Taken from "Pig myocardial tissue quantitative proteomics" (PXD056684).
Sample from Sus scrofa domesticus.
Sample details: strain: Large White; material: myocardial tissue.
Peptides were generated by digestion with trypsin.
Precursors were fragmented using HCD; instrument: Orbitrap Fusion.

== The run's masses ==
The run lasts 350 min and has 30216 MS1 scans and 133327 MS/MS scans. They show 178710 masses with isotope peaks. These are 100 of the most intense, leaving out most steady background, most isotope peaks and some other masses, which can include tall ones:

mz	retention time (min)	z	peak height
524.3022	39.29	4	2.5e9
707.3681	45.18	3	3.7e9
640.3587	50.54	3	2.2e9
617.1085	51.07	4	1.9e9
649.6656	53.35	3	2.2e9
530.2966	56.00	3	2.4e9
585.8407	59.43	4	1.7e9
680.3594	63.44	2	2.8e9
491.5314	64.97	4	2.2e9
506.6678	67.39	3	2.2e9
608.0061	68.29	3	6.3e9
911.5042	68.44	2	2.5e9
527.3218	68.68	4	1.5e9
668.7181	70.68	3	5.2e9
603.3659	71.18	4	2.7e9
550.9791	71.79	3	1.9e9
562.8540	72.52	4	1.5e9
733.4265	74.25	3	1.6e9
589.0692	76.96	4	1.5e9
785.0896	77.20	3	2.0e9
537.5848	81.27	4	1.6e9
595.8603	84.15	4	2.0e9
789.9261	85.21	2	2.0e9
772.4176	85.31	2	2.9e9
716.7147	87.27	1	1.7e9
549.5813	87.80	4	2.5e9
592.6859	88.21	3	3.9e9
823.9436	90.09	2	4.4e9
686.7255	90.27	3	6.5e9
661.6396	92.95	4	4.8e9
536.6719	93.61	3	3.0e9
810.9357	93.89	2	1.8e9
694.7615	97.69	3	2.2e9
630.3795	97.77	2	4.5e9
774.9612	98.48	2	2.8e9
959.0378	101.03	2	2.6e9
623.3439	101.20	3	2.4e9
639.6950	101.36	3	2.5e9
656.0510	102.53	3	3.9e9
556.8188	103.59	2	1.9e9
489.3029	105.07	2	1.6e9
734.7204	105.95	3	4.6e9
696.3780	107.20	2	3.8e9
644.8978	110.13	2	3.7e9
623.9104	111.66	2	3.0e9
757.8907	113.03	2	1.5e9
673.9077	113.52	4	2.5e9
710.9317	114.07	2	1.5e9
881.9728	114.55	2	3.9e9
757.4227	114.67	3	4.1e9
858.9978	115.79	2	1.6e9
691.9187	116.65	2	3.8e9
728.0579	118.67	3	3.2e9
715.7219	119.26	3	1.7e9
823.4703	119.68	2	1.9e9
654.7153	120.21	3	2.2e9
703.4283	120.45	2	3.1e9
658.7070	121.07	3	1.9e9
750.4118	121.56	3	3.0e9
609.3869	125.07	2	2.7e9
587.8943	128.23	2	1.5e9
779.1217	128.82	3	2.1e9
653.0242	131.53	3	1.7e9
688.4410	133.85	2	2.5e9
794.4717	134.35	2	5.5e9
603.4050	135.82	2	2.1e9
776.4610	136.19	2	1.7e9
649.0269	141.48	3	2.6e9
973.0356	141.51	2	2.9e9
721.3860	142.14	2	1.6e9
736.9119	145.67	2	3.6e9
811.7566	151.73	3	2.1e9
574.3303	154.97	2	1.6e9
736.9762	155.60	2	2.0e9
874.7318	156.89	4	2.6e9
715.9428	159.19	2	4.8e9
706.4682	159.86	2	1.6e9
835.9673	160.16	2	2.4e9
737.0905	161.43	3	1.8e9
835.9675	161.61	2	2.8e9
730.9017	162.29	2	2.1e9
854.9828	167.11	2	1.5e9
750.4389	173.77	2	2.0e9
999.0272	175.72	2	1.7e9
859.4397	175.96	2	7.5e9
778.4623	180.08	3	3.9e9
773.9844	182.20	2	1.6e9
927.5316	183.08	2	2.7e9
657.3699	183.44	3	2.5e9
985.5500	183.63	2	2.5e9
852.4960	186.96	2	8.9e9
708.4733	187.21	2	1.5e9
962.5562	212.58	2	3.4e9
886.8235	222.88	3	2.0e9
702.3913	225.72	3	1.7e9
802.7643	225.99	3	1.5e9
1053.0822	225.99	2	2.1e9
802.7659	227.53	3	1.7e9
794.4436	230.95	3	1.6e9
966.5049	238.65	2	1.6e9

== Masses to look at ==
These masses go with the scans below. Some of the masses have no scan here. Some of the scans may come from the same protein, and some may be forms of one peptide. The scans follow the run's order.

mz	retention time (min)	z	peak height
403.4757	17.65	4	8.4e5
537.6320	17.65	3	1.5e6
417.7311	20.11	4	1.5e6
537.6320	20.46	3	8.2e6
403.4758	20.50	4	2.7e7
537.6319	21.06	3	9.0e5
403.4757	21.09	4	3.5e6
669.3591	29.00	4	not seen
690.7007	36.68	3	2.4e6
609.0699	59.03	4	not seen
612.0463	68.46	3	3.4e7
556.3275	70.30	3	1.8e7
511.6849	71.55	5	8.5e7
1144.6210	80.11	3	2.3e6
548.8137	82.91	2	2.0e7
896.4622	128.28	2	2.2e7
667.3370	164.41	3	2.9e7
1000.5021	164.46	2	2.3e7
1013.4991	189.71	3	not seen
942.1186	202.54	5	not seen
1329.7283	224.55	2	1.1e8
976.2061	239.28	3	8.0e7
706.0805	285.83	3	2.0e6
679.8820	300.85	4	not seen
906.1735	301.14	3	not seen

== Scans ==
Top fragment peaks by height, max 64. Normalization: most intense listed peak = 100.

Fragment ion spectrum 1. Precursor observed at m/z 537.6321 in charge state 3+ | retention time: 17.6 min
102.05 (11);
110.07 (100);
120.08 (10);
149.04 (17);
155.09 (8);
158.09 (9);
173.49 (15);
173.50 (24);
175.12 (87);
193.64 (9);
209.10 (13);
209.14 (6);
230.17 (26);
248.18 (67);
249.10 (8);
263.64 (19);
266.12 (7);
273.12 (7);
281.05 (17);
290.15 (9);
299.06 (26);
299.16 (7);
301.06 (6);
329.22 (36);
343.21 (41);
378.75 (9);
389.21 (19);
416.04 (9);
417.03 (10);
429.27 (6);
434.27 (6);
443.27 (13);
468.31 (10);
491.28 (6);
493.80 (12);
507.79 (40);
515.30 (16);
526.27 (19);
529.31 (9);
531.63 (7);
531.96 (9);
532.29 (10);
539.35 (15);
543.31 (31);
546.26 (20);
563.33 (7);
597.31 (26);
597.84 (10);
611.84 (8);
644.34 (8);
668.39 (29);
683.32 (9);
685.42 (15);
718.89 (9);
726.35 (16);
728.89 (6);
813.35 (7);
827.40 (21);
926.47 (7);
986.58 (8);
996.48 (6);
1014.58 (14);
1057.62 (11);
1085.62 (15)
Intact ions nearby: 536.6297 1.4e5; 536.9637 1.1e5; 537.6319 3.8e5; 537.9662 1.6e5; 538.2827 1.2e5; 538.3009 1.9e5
Assignments: {"y1 +R": 175.12, "y2 +D": 290.15, "y3 +V": 389.21, "y4 +H": 526.27, "y4++": 263.64, "y5 +A": 597.31, "y5++": 299.16, "y6 +E": 726.35, "y7 +T": 827.40, "y8 +V": 926.47, "b1++ +(tmt)-R": 193.64, "b4 +VAE": 685.42, "b4++": 343.21, "b6++ +VT": 443.27, "b7 +E": 1014.58, "b7++": 507.79, "b8 +A": 1085.62, "b8++": 543.31, "b9++ +H": 611.84, "b11++ +VD": 718.89, "y1-NH3": 158.09, "y2-NH3": 273.12, "b2-NH3": 468.31, "b3-NH3": 539.35, "b4-NH3": 668.39, "b6-H2O++": 434.27, "a7": 986.58, "a8": 1057.62, "parent-H2O+++": 531.63, "parent-NH3+++": 531.96, "internal-AH": 209.10, "Imm-E": 102.05, "Imm-H": 110.07, "intact tag": 230.17, "parent-NH3+++ isotope": 532.29}
Peptide call: (tmt)-RVAEVTEAHVDR
How sure: confident, 99%

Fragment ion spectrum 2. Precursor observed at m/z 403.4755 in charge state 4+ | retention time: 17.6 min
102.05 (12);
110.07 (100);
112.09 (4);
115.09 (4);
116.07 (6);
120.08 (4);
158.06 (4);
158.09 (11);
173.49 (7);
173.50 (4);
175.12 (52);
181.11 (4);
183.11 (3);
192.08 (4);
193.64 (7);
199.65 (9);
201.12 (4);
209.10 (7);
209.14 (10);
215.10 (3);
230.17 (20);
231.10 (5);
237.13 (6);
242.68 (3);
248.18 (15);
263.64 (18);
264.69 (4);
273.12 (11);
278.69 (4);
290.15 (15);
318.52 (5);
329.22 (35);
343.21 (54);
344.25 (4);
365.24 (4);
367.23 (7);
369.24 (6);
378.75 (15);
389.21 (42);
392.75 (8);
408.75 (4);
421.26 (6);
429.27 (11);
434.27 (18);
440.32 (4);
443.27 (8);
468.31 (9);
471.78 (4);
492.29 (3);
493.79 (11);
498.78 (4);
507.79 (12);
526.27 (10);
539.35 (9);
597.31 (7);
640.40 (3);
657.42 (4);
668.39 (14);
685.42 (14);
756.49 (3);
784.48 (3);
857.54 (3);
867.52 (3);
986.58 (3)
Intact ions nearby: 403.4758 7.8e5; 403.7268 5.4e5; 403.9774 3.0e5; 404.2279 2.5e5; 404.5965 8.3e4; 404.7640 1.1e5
The same neutral mass as scan 1, at another charge and at about the same time. Shared peaks include scan 1's b6++, b7++, y1, y2, y3, y4, y4++ and y5.
Assignments: {"y1 +R": 175.12, "y2 +D": 290.15, "y3 +V": 389.21, "y4 +H": 526.27, "y4++": 263.64, "y5 +A": 597.31, "b1++ +(tmt)-R": 193.64, "b3++ +VA": 278.69, "b4 +E": 685.42, "b4++": 343.21, "b5 +V": 784.48, "b5++": 392.75, "b6++ +T": 443.27, "b7++ +E": 507.79, "y1-NH3": 158.09, "y2-NH3": 273.12, "b2-NH3": 468.31, "b3-NH3": 539.35, "b4-NH3": 668.39, "b6-H2O": 867.52, "b6-H2O++": 434.27, "b7-H2O++": 498.78, "a4": 657.42, "a5": 756.49, "internal-AH-CO": 181.11, "internal-VT-H2O": 183.11, "internal-VT": 201.12, "internal-AH": 209.10, "internal-HV-CO": 209.14, "internal-VD": 215.10, "internal-TE": 231.10, "internal-HV": 237.13, "Imm-E": 102.05, "Imm-H": 110.07, "Imm-R-NH3": 112.09, "intact tag": 230.17}
Peptide call: (tmt)-RVAEVTEAHVDR
How sure: confident, 99%

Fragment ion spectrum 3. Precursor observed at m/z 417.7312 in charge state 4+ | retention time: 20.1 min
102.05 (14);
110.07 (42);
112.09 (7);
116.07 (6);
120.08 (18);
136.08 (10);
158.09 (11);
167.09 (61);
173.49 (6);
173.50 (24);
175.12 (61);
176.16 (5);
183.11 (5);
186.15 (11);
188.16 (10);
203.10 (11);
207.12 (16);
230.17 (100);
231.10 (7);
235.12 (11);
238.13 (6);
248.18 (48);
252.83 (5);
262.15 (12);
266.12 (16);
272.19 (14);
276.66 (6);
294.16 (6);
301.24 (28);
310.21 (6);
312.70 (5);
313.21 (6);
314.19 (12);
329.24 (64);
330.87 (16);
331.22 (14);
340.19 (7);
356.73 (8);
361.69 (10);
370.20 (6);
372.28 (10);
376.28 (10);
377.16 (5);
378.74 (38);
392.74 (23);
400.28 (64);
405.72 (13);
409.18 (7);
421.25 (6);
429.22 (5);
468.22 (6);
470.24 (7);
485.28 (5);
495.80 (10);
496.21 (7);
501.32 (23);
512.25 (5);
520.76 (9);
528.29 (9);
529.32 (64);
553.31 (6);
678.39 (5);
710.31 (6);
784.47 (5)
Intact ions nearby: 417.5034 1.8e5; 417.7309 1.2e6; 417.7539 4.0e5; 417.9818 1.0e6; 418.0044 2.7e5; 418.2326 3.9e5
Assignments: {"y1 +R": 175.12, "y2 +R": 331.22, "y5++ +H(cam)VD": 370.20, "y6++ +A": 405.72, "y7++ +E": 470.24, "y8++ +T": 520.76, "b1 +(tmt)-V": 329.24, "b2 +A": 400.28, "b3 +E": 529.32, "y1-NH3": 158.09, "y2-H2O": 313.21, "y2-NH3": 314.19, "y3-NH3": 429.22, "y4-NH3": 528.29, "y5-NH3++": 361.69, "y8-NH3++": 512.25, "a1": 301.24, "a2": 372.28, "a3": 501.32, "internal-TE-CO": 203.10, "internal-TE": 231.10, "internal-AH(cam)-CO": 238.13, "internal-AH(cam)": 266.12, "internal-H(cam)V": 294.16, "internal-H(cam)VD": 409.18, "internal-TEAH(cam)": 496.21, "Imm-E": 102.05, "Imm-H": 110.07, "Imm-R-NH3": 112.09, "intact tag": 230.17}
Peptide call: (tmt)-VAEVTEAH(cam)VDRR
How sure: leaning, 75%

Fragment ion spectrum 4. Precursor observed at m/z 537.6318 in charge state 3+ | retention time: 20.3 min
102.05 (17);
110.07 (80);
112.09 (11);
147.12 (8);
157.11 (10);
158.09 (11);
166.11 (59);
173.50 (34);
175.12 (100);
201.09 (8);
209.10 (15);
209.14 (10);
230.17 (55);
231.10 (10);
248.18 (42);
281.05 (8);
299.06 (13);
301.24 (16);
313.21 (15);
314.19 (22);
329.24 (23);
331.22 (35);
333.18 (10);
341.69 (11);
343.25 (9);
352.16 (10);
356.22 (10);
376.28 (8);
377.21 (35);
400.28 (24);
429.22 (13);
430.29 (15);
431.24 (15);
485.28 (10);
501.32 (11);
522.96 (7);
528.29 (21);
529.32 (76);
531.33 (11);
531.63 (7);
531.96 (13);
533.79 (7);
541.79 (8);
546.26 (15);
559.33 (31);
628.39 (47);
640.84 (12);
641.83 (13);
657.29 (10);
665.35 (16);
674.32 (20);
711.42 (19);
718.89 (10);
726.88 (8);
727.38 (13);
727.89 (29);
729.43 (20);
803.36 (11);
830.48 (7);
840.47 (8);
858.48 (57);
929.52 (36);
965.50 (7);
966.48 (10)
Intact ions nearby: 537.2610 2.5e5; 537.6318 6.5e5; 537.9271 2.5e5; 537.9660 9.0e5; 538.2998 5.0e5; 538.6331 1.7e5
Assignments: {"y1 +R": 175.12, "y2 +R": 331.22, "y2++": 166.11, "y5++ +HVD": 341.69, "y6++ +A": 377.21, "y9++ +VTE": 541.79, "y11++ +AE": 641.83, "b1 +(tmt)-V": 329.24, "b2 +A": 400.28, "b3 +E": 529.32, "b4 +V": 628.39, "b5 +T": 729.43, "b6 +E": 858.48, "b7 +A": 929.52, "b8++ +H": 533.79, "b10++ +VD": 640.84, "b11++ +R": 718.89, "y1-H2O": 157.11, "y1-NH3": 158.09, "y2-H2O": 313.21, "y2-NH3": 314.19, "y3-NH3": 429.22, "y4-NH3": 528.29, "y5-NH3": 665.35, "y5-NH3++": 333.18, "y8-H2O": 965.50, "y8-NH3": 966.48, "b5-H2O": 711.42, "b6-H2O": 840.47, "a1": 301.24, "a3": 501.32, "a6": 830.48, "parent-H2O+++": 531.63, "internal-AE": 201.09, "internal-AH": 209.10, "internal-TE": 231.10, "internal-HVD": 352.16, "Imm-E": 102.05, "Imm-H": 110.07, "Imm-R-NH3": 112.09, "intact tag": 230.17, "parent-H2O+++ isotope": 531.96}
Peptide call: (tmt)-VAEVTEAHVDRR
How sure: confident, 99%

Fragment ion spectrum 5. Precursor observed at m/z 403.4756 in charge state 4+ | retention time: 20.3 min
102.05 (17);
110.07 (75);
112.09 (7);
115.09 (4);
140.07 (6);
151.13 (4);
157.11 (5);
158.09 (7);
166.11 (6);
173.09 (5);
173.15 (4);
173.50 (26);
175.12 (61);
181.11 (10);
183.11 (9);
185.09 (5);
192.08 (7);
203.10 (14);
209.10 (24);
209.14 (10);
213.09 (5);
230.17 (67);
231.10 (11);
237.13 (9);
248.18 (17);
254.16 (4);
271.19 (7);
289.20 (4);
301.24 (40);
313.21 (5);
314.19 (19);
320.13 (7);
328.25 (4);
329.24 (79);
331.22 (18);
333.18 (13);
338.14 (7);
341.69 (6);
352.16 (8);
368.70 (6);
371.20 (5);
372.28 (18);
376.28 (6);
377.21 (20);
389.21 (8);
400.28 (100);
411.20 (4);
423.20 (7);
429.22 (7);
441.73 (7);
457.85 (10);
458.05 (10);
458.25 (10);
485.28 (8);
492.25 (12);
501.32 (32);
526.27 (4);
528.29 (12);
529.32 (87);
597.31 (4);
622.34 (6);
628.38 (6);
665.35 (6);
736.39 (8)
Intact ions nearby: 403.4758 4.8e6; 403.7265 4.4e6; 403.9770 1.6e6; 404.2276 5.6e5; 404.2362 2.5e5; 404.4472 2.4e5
Same neutral mass as scan 4, in a different charge state and at about the same time. Recurring here: scan 4's b2, b3, b4, y1, y2, y2++, y5++ and y6++.
Assignments: {"y1 +R": 175.12, "y2 +R": 331.22, "y2++": 166.11, "y5++ +HVD": 341.69, "y6++ +A": 377.21, "y7++ +E": 441.73, "y8++ +T": 492.25, "b1 +(tmt)-V": 329.24, "b2 +A": 400.28, "b3 +E": 529.32, "b4 +V": 628.38, "y1-H2O": 157.11, "y1-NH3": 158.09, "y2-H2O": 313.21, "y2-NH3": 314.19, "y3-NH3": 429.22, "y4-NH3": 528.29, "y5-NH3": 665.35, "y5-NH3++": 333.18, "y6-NH3": 736.39, "y6-NH3++": 368.70, "y10-H2O++": 597.31, "a1": 301.24, "a2": 372.28, "a3": 501.32, "internal-AH-CO": 181.11, "internal-TE-CO": 203.10, "internal-AH": 209.10, "internal-HV-CO": 209.14, "internal-TE-H2O": 213.09, "internal-TE": 231.10, "internal-HV": 237.13, "internal-EAH-H2O": 320.13, "internal-EAH": 338.14, "internal-HVD": 352.16, "internal-VDR": 371.20, "internal-AHVD": 423.20, "Imm-E": 102.05, "Imm-H": 110.07, "Imm-R-NH3": 112.09, "intact tag": 230.17}
Peptide call: (tmt)-VAEVTEAHVDRR
How sure: confident, 99%

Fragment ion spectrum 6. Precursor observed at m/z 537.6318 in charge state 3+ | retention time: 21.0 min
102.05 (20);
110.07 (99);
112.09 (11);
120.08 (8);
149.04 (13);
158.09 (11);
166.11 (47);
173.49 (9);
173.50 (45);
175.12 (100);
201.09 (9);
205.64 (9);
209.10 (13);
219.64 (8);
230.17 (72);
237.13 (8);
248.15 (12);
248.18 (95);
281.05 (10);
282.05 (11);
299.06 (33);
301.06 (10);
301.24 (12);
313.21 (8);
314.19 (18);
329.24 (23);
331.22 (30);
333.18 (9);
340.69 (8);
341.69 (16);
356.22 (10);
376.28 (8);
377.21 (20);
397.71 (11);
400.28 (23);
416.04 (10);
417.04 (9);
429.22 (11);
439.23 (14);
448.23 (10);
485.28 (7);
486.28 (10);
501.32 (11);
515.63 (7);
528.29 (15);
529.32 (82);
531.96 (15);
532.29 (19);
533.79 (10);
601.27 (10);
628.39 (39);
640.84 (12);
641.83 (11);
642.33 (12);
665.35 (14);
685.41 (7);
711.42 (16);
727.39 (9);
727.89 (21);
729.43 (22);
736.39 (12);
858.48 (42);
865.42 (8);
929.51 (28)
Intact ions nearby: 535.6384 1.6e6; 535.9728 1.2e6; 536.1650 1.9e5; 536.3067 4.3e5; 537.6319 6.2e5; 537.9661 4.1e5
Same precursor as scan 4. Recurring here: that scan's b8++, b10++, y1, y2, y2++, y5++, y6++ and y11++.
Assignments: {"y1 +R": 175.12, "y2 +R": 331.22, "y2++": 166.11, "y5++ +HVD": 341.69, "y6++ +A": 377.21, "y11++": 641.83, "b1 +(tmt)-V": 329.24, "b2 +A": 400.28, "b3 +E": 529.32, "b4 +V": 628.39, "b5 +T": 729.43, "b6 +E": 858.48, "b7 +A": 929.51, "b8++ +H": 533.79, "b10++ +VD": 640.84, "y1-NH3": 158.09, "y2-H2O": 313.21, "y2-NH3": 314.19, "y3-NH3": 429.22, "y4-NH3": 528.29, "y5-NH3": 665.35, "y5-NH3++": 333.18, "y6-NH3": 736.39, "y7-NH3": 865.42, "b5-H2O": 711.42, "a1": 301.24, "a3": 501.32, "parent-NH3+++": 531.96, "internal-AE": 201.09, "internal-AH": 209.10, "internal-HV": 237.13, "Imm-E": 102.05, "Imm-H": 110.07, "Imm-R-NH3": 112.09, "intact tag": 230.17, "parent-NH3+++ isotope": 532.29, "y11++ isotope": 642.33}
Peptide call: (tmt)-VAEVTEAHVDRR
How sure: confident, 99%

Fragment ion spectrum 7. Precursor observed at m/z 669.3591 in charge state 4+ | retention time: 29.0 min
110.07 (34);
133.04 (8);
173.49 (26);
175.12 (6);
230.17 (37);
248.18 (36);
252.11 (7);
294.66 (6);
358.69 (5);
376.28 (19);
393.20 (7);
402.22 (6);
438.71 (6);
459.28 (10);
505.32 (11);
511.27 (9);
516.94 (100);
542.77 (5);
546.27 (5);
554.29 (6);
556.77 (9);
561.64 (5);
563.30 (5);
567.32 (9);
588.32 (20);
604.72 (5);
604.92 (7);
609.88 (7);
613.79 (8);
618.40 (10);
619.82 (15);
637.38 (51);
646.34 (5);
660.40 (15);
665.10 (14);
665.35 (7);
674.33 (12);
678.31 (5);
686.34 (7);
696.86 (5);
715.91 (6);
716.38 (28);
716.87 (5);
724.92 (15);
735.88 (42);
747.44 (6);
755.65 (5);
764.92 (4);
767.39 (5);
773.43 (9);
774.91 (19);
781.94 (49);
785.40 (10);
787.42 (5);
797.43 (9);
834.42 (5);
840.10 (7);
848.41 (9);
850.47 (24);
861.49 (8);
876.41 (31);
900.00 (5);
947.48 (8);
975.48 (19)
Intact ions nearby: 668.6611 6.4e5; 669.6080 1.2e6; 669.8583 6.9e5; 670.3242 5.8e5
Assignments: {"y1 +K(tmt)": 376.28, "y2 +E": 505.32, "y3 +L": 618.40, "y4 +E": 747.44, "y5 +N": 861.49, "y6++ +K(tmt)": 609.88, "y7++ +T": 660.40, "y8++ +E": 724.92, "y9++ +N": 781.94, "y10++ +H": 850.47, "y10+++": 567.32, "y11++ +V": 900.00, "b2 +(tmt)-TQ": 459.28, "b3 +E": 588.32, "b4 +Q": 716.38, "b5 +C(cam)": 876.41, "b6 +V": 975.48, "b7++ +H": 556.77, "b8++ +N": 613.79, "b9++ +E": 678.31, "b13+++": 686.34, "y8-H2O++": 715.91, "y9-NH3++": 773.43, "a5": 848.41, "a6": 947.48, "parent-NH3++++": 665.10, "internal-HN": 252.11, "Imm-H": 110.07, "Imm-C(cam)": 133.04, "intact tag": 230.17, "parent-NH3++++ isotope": 665.35}
Peptide call: (tmt)-TQEQC(cam)VHNETK(tmt)NELEK(tmt)
How sure: confident, 99%

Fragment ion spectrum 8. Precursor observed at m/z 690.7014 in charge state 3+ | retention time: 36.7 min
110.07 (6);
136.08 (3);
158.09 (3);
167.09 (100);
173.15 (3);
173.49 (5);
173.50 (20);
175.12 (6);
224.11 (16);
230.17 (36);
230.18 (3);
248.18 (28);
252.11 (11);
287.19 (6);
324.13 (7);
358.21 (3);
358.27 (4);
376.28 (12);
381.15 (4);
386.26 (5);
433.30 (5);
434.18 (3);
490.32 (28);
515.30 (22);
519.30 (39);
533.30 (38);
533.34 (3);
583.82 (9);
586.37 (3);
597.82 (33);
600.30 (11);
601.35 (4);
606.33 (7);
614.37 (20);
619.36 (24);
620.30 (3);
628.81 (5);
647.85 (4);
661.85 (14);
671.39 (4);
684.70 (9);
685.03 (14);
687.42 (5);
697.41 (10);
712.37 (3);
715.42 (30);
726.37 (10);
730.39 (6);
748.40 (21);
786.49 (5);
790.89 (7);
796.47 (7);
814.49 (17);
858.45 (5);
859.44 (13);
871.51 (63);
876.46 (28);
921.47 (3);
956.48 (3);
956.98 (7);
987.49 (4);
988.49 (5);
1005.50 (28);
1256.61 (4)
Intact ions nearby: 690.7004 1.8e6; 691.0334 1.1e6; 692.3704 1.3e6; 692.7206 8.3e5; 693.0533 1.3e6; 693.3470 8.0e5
Assignments: {"y1 +K(tmt)": 376.28, "y2 +G": 433.30, "y3 +G": 490.32, "y4 +E": 619.36, "y5 +E": 748.40, "y6 +Q": 876.46, "y7 +E": 1005.50, "y8++ +H(cam)": 600.30, "y9 +G": 1256.61, "y9++": 628.81, "b1 +(tmt)-G": 287.19, "b2 +V": 386.26, "b3 +E": 515.30, "b4 +V": 614.37, "b5 +T": 715.42, "b6 +V": 814.49, "b7 +G": 871.51, "b8++ +H(cam)": 533.30, "b9++ +E": 597.82, "b10++ +Q": 661.85, "b11++ +E": 726.37, "b12++ +E": 790.89, "y4-H2O": 601.35, "y5-H2O": 730.39, "y6-H2O": 858.45, "y6-NH3": 859.44, "y7-H2O": 987.49, "b5-H2O": 697.41, "b6-H2O": 796.47, "a2": 358.27, "a4": 586.37, "a5": 687.42, "a6": 786.49, "parent-H2O+++": 684.70, "parent-NH3+++": 685.03, "internal-GH(cam)-CO": 224.11, "internal-GH(cam)": 252.11, "internal-H(cam)E": 324.13, "internal-GH(cam)E": 381.15, "Imm-H": 110.07, "intact tag": 230.17, "y7-H2O isotope": 988.49}
Peptide call: (tmt)-GVEVTVGH(cam)EQEEGGK(tmt)
How sure: fairly confident, 90%

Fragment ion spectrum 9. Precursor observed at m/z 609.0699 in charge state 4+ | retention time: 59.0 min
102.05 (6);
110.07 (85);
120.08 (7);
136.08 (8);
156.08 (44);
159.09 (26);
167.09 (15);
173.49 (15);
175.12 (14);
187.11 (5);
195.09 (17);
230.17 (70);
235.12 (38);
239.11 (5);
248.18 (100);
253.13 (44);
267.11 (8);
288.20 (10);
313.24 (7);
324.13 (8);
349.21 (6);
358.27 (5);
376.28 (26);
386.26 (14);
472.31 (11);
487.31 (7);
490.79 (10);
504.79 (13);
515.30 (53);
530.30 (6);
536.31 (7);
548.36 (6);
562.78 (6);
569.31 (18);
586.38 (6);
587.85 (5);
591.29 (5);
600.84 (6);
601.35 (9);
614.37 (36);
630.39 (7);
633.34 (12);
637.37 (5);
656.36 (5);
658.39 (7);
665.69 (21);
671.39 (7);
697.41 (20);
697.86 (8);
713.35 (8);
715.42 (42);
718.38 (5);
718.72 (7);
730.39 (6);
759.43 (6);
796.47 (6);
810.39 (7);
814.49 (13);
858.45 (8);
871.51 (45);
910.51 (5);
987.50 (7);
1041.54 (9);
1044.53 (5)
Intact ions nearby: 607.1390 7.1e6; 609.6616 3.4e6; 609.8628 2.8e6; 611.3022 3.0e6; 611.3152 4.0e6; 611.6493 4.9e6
Relative to scan 8, this peptide measures about 363.17 Da heavier. The peaks in common include scan 8's b2, b3, b4, b5, b6 and b7. Moved by the same mass, divided by the ion's charge: scan 8's y2 to 796.47 (y4 here), y9++ to 810.39 (y12++ here).
Assignments: {"y1 +H": 156.08, "y2 +P": 253.13, "y4 +K(tmt)W": 796.47, "y6 +GG": 910.51, "y10++": 713.35, "y12++ +GH": 810.39, "b2 +(tmt)-GV": 386.26, "b3 +E": 515.30, "b4 +V": 614.37, "b5 +T": 715.42, "b6 +V": 814.49, "b7 +G": 871.51, "b8++ +H": 504.79, "b9++ +E": 569.31, "b10++ +Q": 633.34, "b11++ +E": 697.86, "b15+++": 665.69, "y2-H2O": 235.12, "b5-H2O": 697.41, "a2": 358.27, "a3": 487.31, "a4": 586.38, "internal-GH-CO": 167.09, "internal-GH": 195.09, "internal-HE-CO": 239.11, "internal-HE": 267.11, "internal-GHE": 324.13, "internal-GGK(tmt)": 472.31, "internal-EGGK(tmt)": 601.35, "internal-GGK(tmt)W": 658.39, "Imm-E": 102.05, "Imm-H": 110.07, "Imm-W": 159.09, "intact tag": 230.17}
Peptide call: (tmt)-GVEVTVGHEQEEGGK(tmt)WPH
How sure: confident, 99%

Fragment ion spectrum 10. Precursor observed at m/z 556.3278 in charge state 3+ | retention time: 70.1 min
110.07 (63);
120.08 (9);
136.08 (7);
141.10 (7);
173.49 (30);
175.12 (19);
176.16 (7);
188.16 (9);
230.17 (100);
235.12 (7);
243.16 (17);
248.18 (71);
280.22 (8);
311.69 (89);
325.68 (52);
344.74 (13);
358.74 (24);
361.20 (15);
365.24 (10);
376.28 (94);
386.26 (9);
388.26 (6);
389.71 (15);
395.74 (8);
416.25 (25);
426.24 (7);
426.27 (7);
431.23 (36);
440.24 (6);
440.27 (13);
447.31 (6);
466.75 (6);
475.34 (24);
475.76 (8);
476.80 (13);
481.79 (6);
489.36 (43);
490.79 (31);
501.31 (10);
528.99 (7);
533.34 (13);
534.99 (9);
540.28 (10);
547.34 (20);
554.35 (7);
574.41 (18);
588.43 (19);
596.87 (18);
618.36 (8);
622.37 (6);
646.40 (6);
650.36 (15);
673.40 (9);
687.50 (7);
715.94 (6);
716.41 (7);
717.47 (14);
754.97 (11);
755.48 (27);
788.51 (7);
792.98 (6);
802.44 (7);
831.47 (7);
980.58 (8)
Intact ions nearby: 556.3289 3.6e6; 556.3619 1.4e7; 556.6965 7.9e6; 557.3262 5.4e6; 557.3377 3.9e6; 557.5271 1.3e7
Assignments: {"y1 +K(tmt)": 376.28, "y2 +I": 489.36, "y3 +V": 588.43, "y4 +E": 717.47, "y5 +A": 788.51, "b1 +(tmt)-W": 416.25, "b3 +PH": 650.36, "b3++": 325.68, "b4++ +A": 361.20, "b5++ +G": 389.71, "b6++ +T": 440.24, "b7++ +A": 475.76, "b8++ +E": 540.28, "b6-H2O++": 431.23, "b7-H2O++": 466.75, "a1": 388.26, "a3": 622.37, "Imm-H": 110.07, "intact tag": 230.17}
Peptide call: (tmt)-WPHAGTAEVIK(tmt)
How sure: confident, 99%

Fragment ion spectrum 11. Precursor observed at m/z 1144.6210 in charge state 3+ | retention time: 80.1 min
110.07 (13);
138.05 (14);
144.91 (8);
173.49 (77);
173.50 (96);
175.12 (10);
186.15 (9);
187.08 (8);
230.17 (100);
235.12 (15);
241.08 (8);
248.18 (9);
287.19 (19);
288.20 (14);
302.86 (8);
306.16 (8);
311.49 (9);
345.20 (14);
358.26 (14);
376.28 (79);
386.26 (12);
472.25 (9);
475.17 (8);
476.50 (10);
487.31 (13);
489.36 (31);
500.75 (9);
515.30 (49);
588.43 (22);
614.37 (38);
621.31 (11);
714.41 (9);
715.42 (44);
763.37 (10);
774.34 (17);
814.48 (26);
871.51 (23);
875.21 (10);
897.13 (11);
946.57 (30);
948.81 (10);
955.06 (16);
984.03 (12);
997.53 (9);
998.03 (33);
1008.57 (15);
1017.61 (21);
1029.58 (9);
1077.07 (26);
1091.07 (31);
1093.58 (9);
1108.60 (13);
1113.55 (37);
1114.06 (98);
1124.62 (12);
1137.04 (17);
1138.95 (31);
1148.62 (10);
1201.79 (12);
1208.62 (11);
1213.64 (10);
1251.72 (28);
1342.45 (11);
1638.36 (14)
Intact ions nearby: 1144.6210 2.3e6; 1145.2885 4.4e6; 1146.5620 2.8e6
Against scan 9, this peptide measures about 998.59 Da heavier. Shared peaks include scan 9's b2, b3, b4, b5, b6 and b7. Shifted by that mass: scan 9's y2 to 1251.72 (y10 here).
Assignments: {"y1 +K(tmt)": 376.28, "y2 +I": 489.36, "y3 +V": 588.43, "y7": 946.57, "y8 +A": 1017.61, "y10 +PH": 1251.72, "y14++": 955.06, "b1 +(tmt)-G": 287.19, "b2 +V": 386.26, "b3 +E": 515.30, "b4 +V": 614.37, "b5 +T": 715.42, "b6 +V": 814.48, "b7 +G": 871.51, "b8 +H": 1008.57, "b15++": 998.03, "b16++ +W": 1091.07, "a2": 358.26, "a3": 487.31, "parent-NH3+++": 1138.95, "internal-PH": 235.12, "internal-PHA": 306.16, "Imm-H": 110.07, "intact tag": 230.17}
Peptide call: (tmt)-GVEVTVGHEQEEGGK(tmt)WPHAGTAEVIK(tmt)
How sure: confident, 99%

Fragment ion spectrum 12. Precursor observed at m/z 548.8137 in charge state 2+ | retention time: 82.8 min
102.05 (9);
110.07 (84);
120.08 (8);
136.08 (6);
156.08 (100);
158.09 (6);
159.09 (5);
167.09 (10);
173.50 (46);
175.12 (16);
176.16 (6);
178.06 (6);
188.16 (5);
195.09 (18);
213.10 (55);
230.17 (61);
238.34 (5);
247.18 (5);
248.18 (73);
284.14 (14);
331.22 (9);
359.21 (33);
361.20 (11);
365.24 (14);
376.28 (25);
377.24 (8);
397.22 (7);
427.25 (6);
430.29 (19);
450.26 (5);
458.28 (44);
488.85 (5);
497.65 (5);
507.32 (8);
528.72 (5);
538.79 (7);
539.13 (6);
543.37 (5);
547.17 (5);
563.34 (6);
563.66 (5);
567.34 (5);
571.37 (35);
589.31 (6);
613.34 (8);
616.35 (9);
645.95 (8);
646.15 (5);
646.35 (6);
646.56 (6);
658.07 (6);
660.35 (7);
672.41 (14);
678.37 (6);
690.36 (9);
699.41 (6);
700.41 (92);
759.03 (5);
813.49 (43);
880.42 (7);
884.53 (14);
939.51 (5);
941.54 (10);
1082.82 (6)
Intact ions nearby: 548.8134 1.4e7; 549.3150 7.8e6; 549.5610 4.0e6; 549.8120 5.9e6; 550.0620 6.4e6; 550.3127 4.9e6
Assignments: {"y1 +H": 156.08, "y2 +G": 213.10, "y3 +A": 284.14, "y4 +L": 397.22, "b1 +(tmt)-E": 359.21, "b2 +V": 458.28, "b3 +L": 571.37, "b4 +E": 700.41, "b5 +L": 813.49, "b6 +A": 884.53, "b7 +G": 941.54, "y2-H2O": 195.09, "a1": 331.22, "a2": 430.29, "a3": 543.37, "a4": 672.41, "internal-LELA": 427.25, "Imm-E": 102.05, "Imm-H": 110.07, "intact tag": 230.17}
Peptide call: (tmt)-EVLELAGH
How sure: confident, 99%

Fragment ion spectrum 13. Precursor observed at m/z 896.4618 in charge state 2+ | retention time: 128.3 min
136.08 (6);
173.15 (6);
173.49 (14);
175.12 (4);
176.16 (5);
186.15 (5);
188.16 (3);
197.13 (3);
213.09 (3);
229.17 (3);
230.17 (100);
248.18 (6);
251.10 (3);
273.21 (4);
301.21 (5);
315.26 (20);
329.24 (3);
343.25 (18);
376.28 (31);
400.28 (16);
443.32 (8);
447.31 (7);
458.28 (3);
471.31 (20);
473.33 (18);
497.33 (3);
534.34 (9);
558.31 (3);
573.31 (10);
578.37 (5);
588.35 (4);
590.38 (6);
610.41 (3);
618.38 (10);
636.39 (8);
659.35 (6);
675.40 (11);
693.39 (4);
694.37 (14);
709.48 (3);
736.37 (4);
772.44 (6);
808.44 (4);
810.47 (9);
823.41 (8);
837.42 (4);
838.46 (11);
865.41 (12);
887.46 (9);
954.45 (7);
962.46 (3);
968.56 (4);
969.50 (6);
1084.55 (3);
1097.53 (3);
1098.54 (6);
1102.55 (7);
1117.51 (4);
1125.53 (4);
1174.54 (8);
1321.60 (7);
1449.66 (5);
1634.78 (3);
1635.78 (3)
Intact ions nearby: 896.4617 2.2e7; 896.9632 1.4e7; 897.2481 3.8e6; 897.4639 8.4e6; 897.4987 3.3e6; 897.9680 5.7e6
Assignments: {"y1 +K(tmt)": 376.28, "y2 +A": 447.31, "y3 +S": 534.34, "y4 +C(cam)": 694.37, "y5 +E": 823.41, "y6 +M": 954.45, "y7 +Y": 1117.51, "y8 +G": 1174.54, "y9 +F": 1321.60, "y11 +GA": 1449.66, "b1 +(tmt)-I": 343.25, "b2 +G": 400.28, "b3 +A": 471.31, "b4 +F": 618.38, "b5 +G": 675.40, "b6 +Y": 838.46, "b7 +M": 969.50, "b8 +E": 1098.54, "a1": 315.26, "a3": 443.32, "a4": 590.38, "a6": 810.47, "parent-H2O++": 887.46, "Imm-Y": 136.08, "intact tag": 230.17}
Peptide call: (tmt)-IGAFGYMEC(cam)SAK(tmt)
How sure: confident, 99%
Further peaks fit a co-eluting peptide: (tmt)-VEDYEPYPDDGM(ox)GYGDYPK(tmt), charge 3, m/z 895.41; its peaks: b2 458.28, y2 473.33, b3 573.31, y3 636.39, b4 736.37, y5 808.44, b5 865.41, b6 962.46, b7 1125.53

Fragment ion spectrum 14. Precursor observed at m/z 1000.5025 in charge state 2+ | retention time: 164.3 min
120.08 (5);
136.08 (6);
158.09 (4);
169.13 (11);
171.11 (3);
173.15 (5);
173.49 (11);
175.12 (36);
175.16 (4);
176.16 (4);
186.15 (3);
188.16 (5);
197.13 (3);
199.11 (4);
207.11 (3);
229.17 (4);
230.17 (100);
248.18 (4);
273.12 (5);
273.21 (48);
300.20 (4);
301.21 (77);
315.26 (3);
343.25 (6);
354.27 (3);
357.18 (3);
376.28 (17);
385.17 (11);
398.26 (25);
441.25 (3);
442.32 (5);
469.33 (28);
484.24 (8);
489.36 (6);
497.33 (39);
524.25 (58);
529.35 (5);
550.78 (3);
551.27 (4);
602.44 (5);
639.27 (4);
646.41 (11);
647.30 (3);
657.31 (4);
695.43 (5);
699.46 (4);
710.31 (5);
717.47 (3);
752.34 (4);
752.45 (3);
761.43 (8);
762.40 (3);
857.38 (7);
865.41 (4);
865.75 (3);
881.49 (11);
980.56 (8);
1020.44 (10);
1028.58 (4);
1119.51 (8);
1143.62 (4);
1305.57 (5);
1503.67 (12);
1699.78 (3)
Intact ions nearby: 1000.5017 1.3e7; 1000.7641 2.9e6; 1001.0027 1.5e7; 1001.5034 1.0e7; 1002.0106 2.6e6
Assignments: {"y1 +R": 175.12, "y4 +SFD": 524.25, "y5 +D": 639.27, "y6 +A": 710.31, "y7 +F": 857.38, "y8 +Y": 1020.44, "y9 +V": 1119.51, "y11 +GE": 1305.57, "y13 +PT": 1503.67, "y13++": 752.34, "y15 +PV": 1699.78, "b1 +(tmt)-A": 301.21, "b2 +P": 398.26, "b3 +V": 497.33, "b5 +PT": 695.43, "b6 +G": 752.45, "b7 +E": 881.49, "b8 +V": 980.56, "b9 +Y": 1143.62, "y1-NH3": 158.09, "y2-NH3": 273.12, "a1": 273.21, "a3": 469.33, "internal-PV-CO": 169.13, "internal-PT-CO": 171.11, "internal-PV": 197.13, "internal-PT": 199.11, "internal-PTGE": 385.17, "internal-PTGEV": 484.24, "internal-PTGEVY": 647.30, "Imm-F": 120.08, "Imm-Y": 136.08, "intact tag": 230.17}
Peptide call: (tmt)-APVPTGEVYFADSFDR
How sure: confident, 99%

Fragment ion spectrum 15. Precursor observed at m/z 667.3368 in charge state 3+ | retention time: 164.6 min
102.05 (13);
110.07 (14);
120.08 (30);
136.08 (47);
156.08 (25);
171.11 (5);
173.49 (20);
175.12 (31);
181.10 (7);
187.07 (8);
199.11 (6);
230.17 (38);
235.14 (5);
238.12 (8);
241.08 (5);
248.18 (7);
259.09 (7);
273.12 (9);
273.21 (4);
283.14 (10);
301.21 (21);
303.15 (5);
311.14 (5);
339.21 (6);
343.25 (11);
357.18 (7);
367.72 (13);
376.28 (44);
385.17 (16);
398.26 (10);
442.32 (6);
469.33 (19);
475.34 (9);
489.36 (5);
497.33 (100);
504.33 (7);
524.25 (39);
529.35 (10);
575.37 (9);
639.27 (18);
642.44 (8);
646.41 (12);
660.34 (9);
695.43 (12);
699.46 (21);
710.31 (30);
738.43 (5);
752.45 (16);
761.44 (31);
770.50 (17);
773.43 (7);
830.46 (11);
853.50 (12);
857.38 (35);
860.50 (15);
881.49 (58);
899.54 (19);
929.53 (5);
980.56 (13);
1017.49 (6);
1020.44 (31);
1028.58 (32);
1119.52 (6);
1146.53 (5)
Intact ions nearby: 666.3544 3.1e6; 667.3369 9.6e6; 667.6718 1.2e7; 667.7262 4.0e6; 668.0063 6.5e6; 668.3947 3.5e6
Same neutral mass as scan 14, at another charge and at about the same time. The peaks in common include scan 14's b8, y1, y4, y5, y6, y7, y8 and y9.
Assignments: {"y1 +R": 175.12, "y4 +SFD": 524.25, "y5 +D": 639.27, "y6 +A": 710.31, "y7 +F": 857.38, "y8 +Y": 1020.44, "y9 +V": 1119.52, "b1 +(tmt)-A": 301.21, "b2 +P": 398.26, "b3 +V": 497.33, "b5 +PT": 695.43, "b6 +G": 752.45, "b7 +E": 881.49, "b8 +V": 980.56, "y2-NH3": 273.12, "y5-H2O++": 311.14, "a1": 273.21, "a3": 469.33, "a7": 853.50, "internal-PT-CO": 171.11, "internal-PT-H2O": 181.10, "internal-GE": 187.07, "internal-PT": 199.11, "internal-PTGE": 385.17, "Imm-E": 102.05, "Imm-F": 120.08, "Imm-Y": 136.08, "intact tag": 230.17}
Peptide call: (tmt)-APVPTGEVYFADSFDR
How sure: confident, 99%

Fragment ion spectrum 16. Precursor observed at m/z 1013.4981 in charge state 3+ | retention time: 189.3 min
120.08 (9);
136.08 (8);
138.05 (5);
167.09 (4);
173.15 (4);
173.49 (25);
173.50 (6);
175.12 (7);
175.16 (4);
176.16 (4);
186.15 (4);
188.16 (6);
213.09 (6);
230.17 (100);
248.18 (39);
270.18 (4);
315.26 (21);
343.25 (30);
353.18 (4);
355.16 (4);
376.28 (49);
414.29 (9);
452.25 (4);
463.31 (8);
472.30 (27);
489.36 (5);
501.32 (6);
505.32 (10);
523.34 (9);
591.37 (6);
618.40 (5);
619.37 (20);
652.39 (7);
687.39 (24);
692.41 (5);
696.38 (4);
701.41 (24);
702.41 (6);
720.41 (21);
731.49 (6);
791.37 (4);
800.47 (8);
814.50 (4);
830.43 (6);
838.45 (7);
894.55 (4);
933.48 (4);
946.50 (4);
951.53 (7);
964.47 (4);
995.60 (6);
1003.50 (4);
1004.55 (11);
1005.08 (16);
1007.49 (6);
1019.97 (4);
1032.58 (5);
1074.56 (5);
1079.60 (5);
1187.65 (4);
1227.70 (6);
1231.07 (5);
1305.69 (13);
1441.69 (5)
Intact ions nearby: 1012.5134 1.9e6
Assignments: {"y1 +K(tmt)": 376.28, "y2 +S": 463.31, "b6": 791.37, "b16++": 1019.97, "b19++ +FFQ": 1231.07, "parent-NH3+++": 1007.49, "Imm-F": 120.08, "Imm-Y": 136.08, "intact tag": 230.17}
Peptide call: (tmt)-GNSSESIEAIRDYEEEFFQNSK(tmt) with an M+1 precursor
How sure: tentative, 60%

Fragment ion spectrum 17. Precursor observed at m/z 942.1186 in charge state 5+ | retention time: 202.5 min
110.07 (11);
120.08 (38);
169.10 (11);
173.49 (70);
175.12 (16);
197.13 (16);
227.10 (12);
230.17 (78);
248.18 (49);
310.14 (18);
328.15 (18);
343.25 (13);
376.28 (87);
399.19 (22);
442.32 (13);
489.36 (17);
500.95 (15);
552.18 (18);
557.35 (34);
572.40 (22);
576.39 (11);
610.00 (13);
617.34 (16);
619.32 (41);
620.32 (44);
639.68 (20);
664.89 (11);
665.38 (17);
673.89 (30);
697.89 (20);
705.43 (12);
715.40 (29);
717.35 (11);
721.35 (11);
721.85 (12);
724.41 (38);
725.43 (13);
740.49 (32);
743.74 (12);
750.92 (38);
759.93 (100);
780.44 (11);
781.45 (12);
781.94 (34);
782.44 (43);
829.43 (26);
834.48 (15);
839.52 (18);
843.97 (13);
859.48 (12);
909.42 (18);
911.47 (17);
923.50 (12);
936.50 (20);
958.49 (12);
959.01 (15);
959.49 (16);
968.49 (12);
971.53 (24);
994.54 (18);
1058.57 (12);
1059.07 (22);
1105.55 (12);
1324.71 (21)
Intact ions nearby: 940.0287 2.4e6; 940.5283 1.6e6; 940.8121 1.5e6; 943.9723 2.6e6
Assignments: {"y1 +K(tmt)": 376.28, "y2 +I": 489.36, "y3 +S": 576.39, "y4 +E": 705.43, "y5 +E": 834.48, "y6 +H": 971.53, "y10++": 697.89, "y12++ +PA": 781.94, "b8++": 617.34, "b9++ +I": 673.89, "b10++ +T": 724.41, "b11++ +A": 759.93, "b14++ +PTE": 923.50, "b15++ +A": 959.01, "b16++ +A": 994.54, "b17++ +Q": 1058.57, "y18-H2O++": 1059.07, "b9-H2O++": 664.89, "b10-H2O++": 715.40, "b11-H2O++": 750.92, "internal-PTE-H2O": 310.14, "internal-PTE": 328.15, "internal-APTE": 399.19, "Imm-H": 110.07, "intact tag": 230.17, "b9-H2O++ isotope": 665.38, "y12++ isotope": 782.44}
Peptide call: (tmt)-QK(tmt)GDTSASITAPTEAAQIISAAGDTLSVPAPVVQHEESIK(tmt) with an M+1 precursor
How sure: fairly confident, 90%

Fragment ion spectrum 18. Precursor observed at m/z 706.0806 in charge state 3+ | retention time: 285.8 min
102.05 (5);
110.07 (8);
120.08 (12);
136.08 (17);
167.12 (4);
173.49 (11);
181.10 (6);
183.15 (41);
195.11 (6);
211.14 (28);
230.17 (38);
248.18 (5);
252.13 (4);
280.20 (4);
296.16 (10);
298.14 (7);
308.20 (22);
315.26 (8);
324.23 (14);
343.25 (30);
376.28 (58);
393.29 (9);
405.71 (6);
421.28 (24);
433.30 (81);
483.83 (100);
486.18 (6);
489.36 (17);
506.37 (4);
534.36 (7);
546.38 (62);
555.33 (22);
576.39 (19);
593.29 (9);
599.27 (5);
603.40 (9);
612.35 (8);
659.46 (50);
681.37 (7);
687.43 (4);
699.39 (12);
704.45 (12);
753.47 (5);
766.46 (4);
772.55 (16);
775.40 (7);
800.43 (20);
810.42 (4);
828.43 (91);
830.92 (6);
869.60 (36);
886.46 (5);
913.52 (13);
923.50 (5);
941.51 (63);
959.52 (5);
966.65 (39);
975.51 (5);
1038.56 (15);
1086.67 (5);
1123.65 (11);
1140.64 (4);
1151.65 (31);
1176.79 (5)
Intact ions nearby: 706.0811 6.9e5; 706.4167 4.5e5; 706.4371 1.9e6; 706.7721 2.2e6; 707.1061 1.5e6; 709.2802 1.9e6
Assignments: none made
Peptide call: unknown

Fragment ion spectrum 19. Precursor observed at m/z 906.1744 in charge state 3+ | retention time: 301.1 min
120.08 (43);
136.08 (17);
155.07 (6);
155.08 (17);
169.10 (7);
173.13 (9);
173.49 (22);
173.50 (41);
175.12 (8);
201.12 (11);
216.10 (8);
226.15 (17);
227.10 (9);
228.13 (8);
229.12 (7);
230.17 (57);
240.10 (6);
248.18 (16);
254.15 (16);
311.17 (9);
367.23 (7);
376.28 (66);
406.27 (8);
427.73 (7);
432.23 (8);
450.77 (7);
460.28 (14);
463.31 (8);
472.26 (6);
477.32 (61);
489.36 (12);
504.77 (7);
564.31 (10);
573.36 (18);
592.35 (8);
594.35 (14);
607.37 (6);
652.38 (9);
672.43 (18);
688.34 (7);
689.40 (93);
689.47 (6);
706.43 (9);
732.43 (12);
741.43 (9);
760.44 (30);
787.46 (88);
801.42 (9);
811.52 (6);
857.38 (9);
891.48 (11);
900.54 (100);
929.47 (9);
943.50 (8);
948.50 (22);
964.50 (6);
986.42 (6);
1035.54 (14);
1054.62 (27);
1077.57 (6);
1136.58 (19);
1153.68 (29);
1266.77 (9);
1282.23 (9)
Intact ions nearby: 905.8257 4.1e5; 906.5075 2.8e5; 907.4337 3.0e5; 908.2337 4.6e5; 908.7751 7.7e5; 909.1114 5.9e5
Assignments: {"y1 +K(tmt)": 376.28, "y2 +T": 477.32, "y3 +D": 592.35, "y4 +P": 689.40, "y5 +A": 760.44, "y6 +M": 891.48, "y7 +G": 948.50, "y8 +S": 1035.54, "y9 +T": 1136.58, "b2 +(tmt)-MV": 460.28, "b3 +L": 573.36, "b4 +V": 672.43, "b5 +D": 787.46, "b6 +L": 900.54, "b8 +PG": 1054.62, "b9 +V": 1153.68, "b10 +I": 1266.77, "internal-PG": 155.08, "internal-AP": 169.10, "internal-TV-CO": 173.13, "internal-TV": 201.12, "internal-NT": 216.10, "internal-IN": 228.13, "internal-DL": 229.12, "internal-PGV": 254.15, "internal-LPGV": 367.23, "intact tag": 230.17}
Peptide call: (tmt)-MVLVDLPGVINTVTSGMAPDTK(tmt)
How sure: confident, 99%

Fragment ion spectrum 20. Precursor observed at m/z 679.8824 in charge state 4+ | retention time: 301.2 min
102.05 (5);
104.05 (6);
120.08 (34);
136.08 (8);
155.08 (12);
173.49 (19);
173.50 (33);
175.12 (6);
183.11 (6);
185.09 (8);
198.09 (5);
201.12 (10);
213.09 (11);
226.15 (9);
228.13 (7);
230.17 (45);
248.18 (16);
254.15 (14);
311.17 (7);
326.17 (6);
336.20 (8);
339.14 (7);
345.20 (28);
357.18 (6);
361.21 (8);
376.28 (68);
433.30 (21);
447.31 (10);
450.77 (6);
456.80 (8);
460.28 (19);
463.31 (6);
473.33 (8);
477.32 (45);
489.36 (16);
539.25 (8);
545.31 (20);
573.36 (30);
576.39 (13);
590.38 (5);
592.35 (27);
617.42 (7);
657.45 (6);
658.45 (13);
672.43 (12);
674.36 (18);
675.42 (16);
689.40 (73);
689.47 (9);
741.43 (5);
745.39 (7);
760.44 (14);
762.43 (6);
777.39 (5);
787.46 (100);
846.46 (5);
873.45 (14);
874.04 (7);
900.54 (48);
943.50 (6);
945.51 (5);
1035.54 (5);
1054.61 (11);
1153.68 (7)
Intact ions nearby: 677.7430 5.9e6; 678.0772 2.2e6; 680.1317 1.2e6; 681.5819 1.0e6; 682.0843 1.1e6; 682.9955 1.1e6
Same neutral mass as scan 19, at another charge and at about the same time. Recurring here: that scan's b8, b9, y1, y2, y3, y4, y5 and y8.
Assignments: {"y1 +K(tmt)": 376.28, "y2 +T": 477.32, "y3 +D": 592.35, "y4 +P": 689.40, "y4++": 345.20, "y5 +A": 760.44, "y8 +SGM": 1035.54, "b1 +(tmt)-M": 361.21, "b2 +V": 460.28, "b3 +L": 573.36, "b4 +V": 672.43, "b5 +D": 787.46, "b6 +L": 900.54, "b8 +PG": 1054.61, "b9 +V": 1153.68, "y4-H2O++": 336.20, "internal-PG": 155.08, "internal-TV-H2O": 183.11, "internal-PD-CO": 185.09, "internal-TV": 201.12, "internal-PD": 213.09, "internal-IN": 228.13, "internal-PGV": 254.15, "internal-DLP": 326.17, "Imm-M": 104.05, "intact tag": 230.17}
Peptide call: (tmt)-MVLVDLPGVINTVTSGMAPDTK(tmt)
How sure: confident, 99%

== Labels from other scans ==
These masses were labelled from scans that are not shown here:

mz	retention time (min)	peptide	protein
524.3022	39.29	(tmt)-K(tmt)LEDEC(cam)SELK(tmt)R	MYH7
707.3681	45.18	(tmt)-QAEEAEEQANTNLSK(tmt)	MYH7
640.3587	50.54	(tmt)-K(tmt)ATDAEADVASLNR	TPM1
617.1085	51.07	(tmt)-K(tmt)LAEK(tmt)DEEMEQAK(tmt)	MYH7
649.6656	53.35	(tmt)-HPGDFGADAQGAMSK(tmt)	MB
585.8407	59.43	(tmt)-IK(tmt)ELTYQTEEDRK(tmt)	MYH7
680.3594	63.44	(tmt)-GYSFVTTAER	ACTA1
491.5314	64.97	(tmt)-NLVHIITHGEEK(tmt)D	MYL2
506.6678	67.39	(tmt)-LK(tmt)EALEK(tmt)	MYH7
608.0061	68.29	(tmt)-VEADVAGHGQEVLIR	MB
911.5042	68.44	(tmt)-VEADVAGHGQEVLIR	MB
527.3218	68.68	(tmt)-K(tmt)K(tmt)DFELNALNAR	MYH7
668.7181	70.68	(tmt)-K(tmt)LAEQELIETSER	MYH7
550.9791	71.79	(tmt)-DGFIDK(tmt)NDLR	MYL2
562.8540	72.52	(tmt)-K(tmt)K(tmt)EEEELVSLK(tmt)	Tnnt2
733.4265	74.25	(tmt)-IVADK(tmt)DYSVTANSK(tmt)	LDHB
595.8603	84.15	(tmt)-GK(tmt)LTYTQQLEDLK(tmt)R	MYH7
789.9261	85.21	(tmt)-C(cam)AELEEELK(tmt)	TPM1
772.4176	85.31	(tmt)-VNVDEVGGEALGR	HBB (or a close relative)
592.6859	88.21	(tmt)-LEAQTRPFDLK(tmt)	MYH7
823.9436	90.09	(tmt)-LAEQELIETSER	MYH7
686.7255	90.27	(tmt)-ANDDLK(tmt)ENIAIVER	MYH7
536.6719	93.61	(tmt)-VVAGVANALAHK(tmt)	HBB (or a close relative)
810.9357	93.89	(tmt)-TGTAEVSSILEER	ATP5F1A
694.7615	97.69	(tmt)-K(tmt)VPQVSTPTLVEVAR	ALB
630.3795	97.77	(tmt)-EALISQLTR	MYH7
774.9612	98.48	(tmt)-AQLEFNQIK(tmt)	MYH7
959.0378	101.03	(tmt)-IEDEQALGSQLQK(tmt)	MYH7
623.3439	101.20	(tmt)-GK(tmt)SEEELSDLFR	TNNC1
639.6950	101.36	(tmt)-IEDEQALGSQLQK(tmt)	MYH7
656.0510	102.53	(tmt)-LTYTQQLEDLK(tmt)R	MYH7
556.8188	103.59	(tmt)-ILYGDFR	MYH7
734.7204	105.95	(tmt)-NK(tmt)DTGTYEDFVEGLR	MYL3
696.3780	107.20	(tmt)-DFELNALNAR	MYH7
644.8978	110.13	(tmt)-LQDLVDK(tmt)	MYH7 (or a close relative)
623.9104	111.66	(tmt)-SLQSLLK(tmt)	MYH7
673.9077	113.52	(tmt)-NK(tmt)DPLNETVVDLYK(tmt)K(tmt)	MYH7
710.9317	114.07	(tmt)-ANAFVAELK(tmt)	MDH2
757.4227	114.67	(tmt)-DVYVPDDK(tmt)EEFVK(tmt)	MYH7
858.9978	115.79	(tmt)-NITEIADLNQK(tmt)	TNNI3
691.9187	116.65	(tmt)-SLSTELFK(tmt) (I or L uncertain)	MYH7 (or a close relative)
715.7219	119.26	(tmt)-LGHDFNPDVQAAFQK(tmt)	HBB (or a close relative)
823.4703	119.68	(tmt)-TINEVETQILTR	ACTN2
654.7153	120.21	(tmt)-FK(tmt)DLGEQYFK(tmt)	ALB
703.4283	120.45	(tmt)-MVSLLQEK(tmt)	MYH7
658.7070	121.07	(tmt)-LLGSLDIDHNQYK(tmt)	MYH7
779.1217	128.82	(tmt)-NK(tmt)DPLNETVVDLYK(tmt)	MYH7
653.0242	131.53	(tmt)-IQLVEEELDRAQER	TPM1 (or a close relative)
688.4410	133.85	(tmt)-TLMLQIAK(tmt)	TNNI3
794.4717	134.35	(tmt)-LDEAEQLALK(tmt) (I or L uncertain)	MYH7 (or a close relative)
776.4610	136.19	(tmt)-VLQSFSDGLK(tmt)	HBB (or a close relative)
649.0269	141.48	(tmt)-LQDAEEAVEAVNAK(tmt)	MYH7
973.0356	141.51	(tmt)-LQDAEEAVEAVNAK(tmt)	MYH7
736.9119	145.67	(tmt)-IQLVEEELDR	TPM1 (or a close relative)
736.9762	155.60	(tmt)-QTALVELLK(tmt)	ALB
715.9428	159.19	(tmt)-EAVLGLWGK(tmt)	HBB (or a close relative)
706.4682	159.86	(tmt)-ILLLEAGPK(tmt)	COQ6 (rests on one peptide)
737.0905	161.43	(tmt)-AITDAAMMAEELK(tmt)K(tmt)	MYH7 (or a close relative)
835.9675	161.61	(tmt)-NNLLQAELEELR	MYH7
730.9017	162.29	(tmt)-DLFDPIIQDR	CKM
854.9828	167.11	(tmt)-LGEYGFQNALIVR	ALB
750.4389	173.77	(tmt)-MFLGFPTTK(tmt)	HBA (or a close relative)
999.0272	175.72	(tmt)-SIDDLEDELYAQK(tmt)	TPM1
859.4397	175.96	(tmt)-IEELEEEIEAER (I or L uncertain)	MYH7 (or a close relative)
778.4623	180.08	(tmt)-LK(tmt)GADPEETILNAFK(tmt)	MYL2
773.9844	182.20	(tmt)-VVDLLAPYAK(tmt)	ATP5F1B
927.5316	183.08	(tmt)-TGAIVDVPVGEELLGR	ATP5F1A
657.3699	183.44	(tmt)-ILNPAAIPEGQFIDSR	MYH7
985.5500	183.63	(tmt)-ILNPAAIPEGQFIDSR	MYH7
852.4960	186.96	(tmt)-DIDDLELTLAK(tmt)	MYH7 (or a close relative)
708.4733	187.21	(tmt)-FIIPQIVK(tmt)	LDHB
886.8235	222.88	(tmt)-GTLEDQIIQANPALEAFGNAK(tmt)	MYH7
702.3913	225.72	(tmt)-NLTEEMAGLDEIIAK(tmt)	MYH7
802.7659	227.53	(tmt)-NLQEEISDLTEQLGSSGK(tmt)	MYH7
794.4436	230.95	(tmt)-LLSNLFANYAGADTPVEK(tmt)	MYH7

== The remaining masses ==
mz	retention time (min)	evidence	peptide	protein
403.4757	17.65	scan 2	(tmt)-RVAEVTEAHVDR	GATD3
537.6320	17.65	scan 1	(tmt)-RVAEVTEAHVDR	GATD3
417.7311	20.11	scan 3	(tmt)-VAEVTEAH(cam)VDRR (uncertain)	GATD3, if the peptide is right
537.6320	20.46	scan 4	(tmt)-VAEVTEAHVDRR	GATD3
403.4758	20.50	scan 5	(tmt)-VAEVTEAHVDRR	GATD3
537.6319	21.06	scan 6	(tmt)-VAEVTEAHVDRR	GATD3
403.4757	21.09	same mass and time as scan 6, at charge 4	(tmt)-VAEVTEAHVDRR	GATD3
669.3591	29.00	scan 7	(tmt)-TQEQC(cam)VHNETK(tmt)NELEK(tmt)	OPA1
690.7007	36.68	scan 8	(tmt)-GVEVTVGH(cam)EQEEGGK(tmt)	GATD3
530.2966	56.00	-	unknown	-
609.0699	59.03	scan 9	(tmt)-GVEVTVGHEQEEGGK(tmt)WPH	GATD3
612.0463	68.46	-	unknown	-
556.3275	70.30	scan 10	(tmt)-WPHAGTAEVIK(tmt)	GATD3
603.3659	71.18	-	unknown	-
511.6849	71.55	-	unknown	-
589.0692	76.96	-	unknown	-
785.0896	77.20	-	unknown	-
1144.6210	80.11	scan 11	(tmt)-GVEVTVGHEQEEGGK(tmt)WPHAGTAEVIK(tmt)	GATD3
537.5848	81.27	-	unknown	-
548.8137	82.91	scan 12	(tmt)-EVLELAGH	GATD3
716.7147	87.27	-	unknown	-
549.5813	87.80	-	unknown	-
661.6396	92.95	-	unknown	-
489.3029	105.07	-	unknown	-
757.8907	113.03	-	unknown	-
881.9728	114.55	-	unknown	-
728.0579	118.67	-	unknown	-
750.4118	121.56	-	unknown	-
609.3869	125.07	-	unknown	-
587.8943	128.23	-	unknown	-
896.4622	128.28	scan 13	(tmt)-IGAFGYMEC(cam)SAK(tmt)	RHOA
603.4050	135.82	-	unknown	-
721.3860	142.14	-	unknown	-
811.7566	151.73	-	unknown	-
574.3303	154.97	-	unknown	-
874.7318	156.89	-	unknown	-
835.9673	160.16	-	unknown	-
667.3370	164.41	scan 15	(tmt)-APVPTGEVYFADSFDR	Calnexin (A0A8D1Y8U3)
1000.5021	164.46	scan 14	(tmt)-APVPTGEVYFADSFDR	Calnexin (A0A8D1Y8U3)
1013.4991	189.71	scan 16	(tmt)-GNSSESIEAIRDYEEEFFQNSK(tmt) with an M+1 precursor (uncertain)	OPA1, if the peptide is right
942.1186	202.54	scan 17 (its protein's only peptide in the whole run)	(tmt)-QK(tmt)GDTSASITAPTEAAQIISAAGDTLSVPAPVVQHEESIK(tmt) with an M+1 precursor	MICOS complex subunit MIC60 (A0A481C5P1) (rests on one peptide)
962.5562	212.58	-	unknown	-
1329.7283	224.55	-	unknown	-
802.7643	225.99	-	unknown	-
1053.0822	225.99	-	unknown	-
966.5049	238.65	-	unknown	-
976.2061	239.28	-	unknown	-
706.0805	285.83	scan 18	unknown	-
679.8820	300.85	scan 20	(tmt)-MVLVDLPGVINTVTSGMAPDTK(tmt)	OPA1
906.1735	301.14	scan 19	(tmt)-MVLVDLPGVINTVTSGMAPDTK(tmt)	OPA1

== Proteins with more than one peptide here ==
- Scans 1, 2, 4, 5, 6, 8, 9, 10, 11 and 12: 7 peptides of Glutamine amidotransferase-like class 1 domain-containing protein 3A, mitochondrial (GATD3, A0A8D0YU01). These scans cover residues 291-316, 323-335 and 363-370 of its 370 residues. Scan 3 may belong here too.
- Scans 7, 19 and 20: 2 peptides of Dynamin-like GTPase OPA1, mitochondrial (OPA1, A0A8D1N3H0). These scans cover residues 454-475 and 842-857 of its 1020 residues. Scan 16 may belong here too.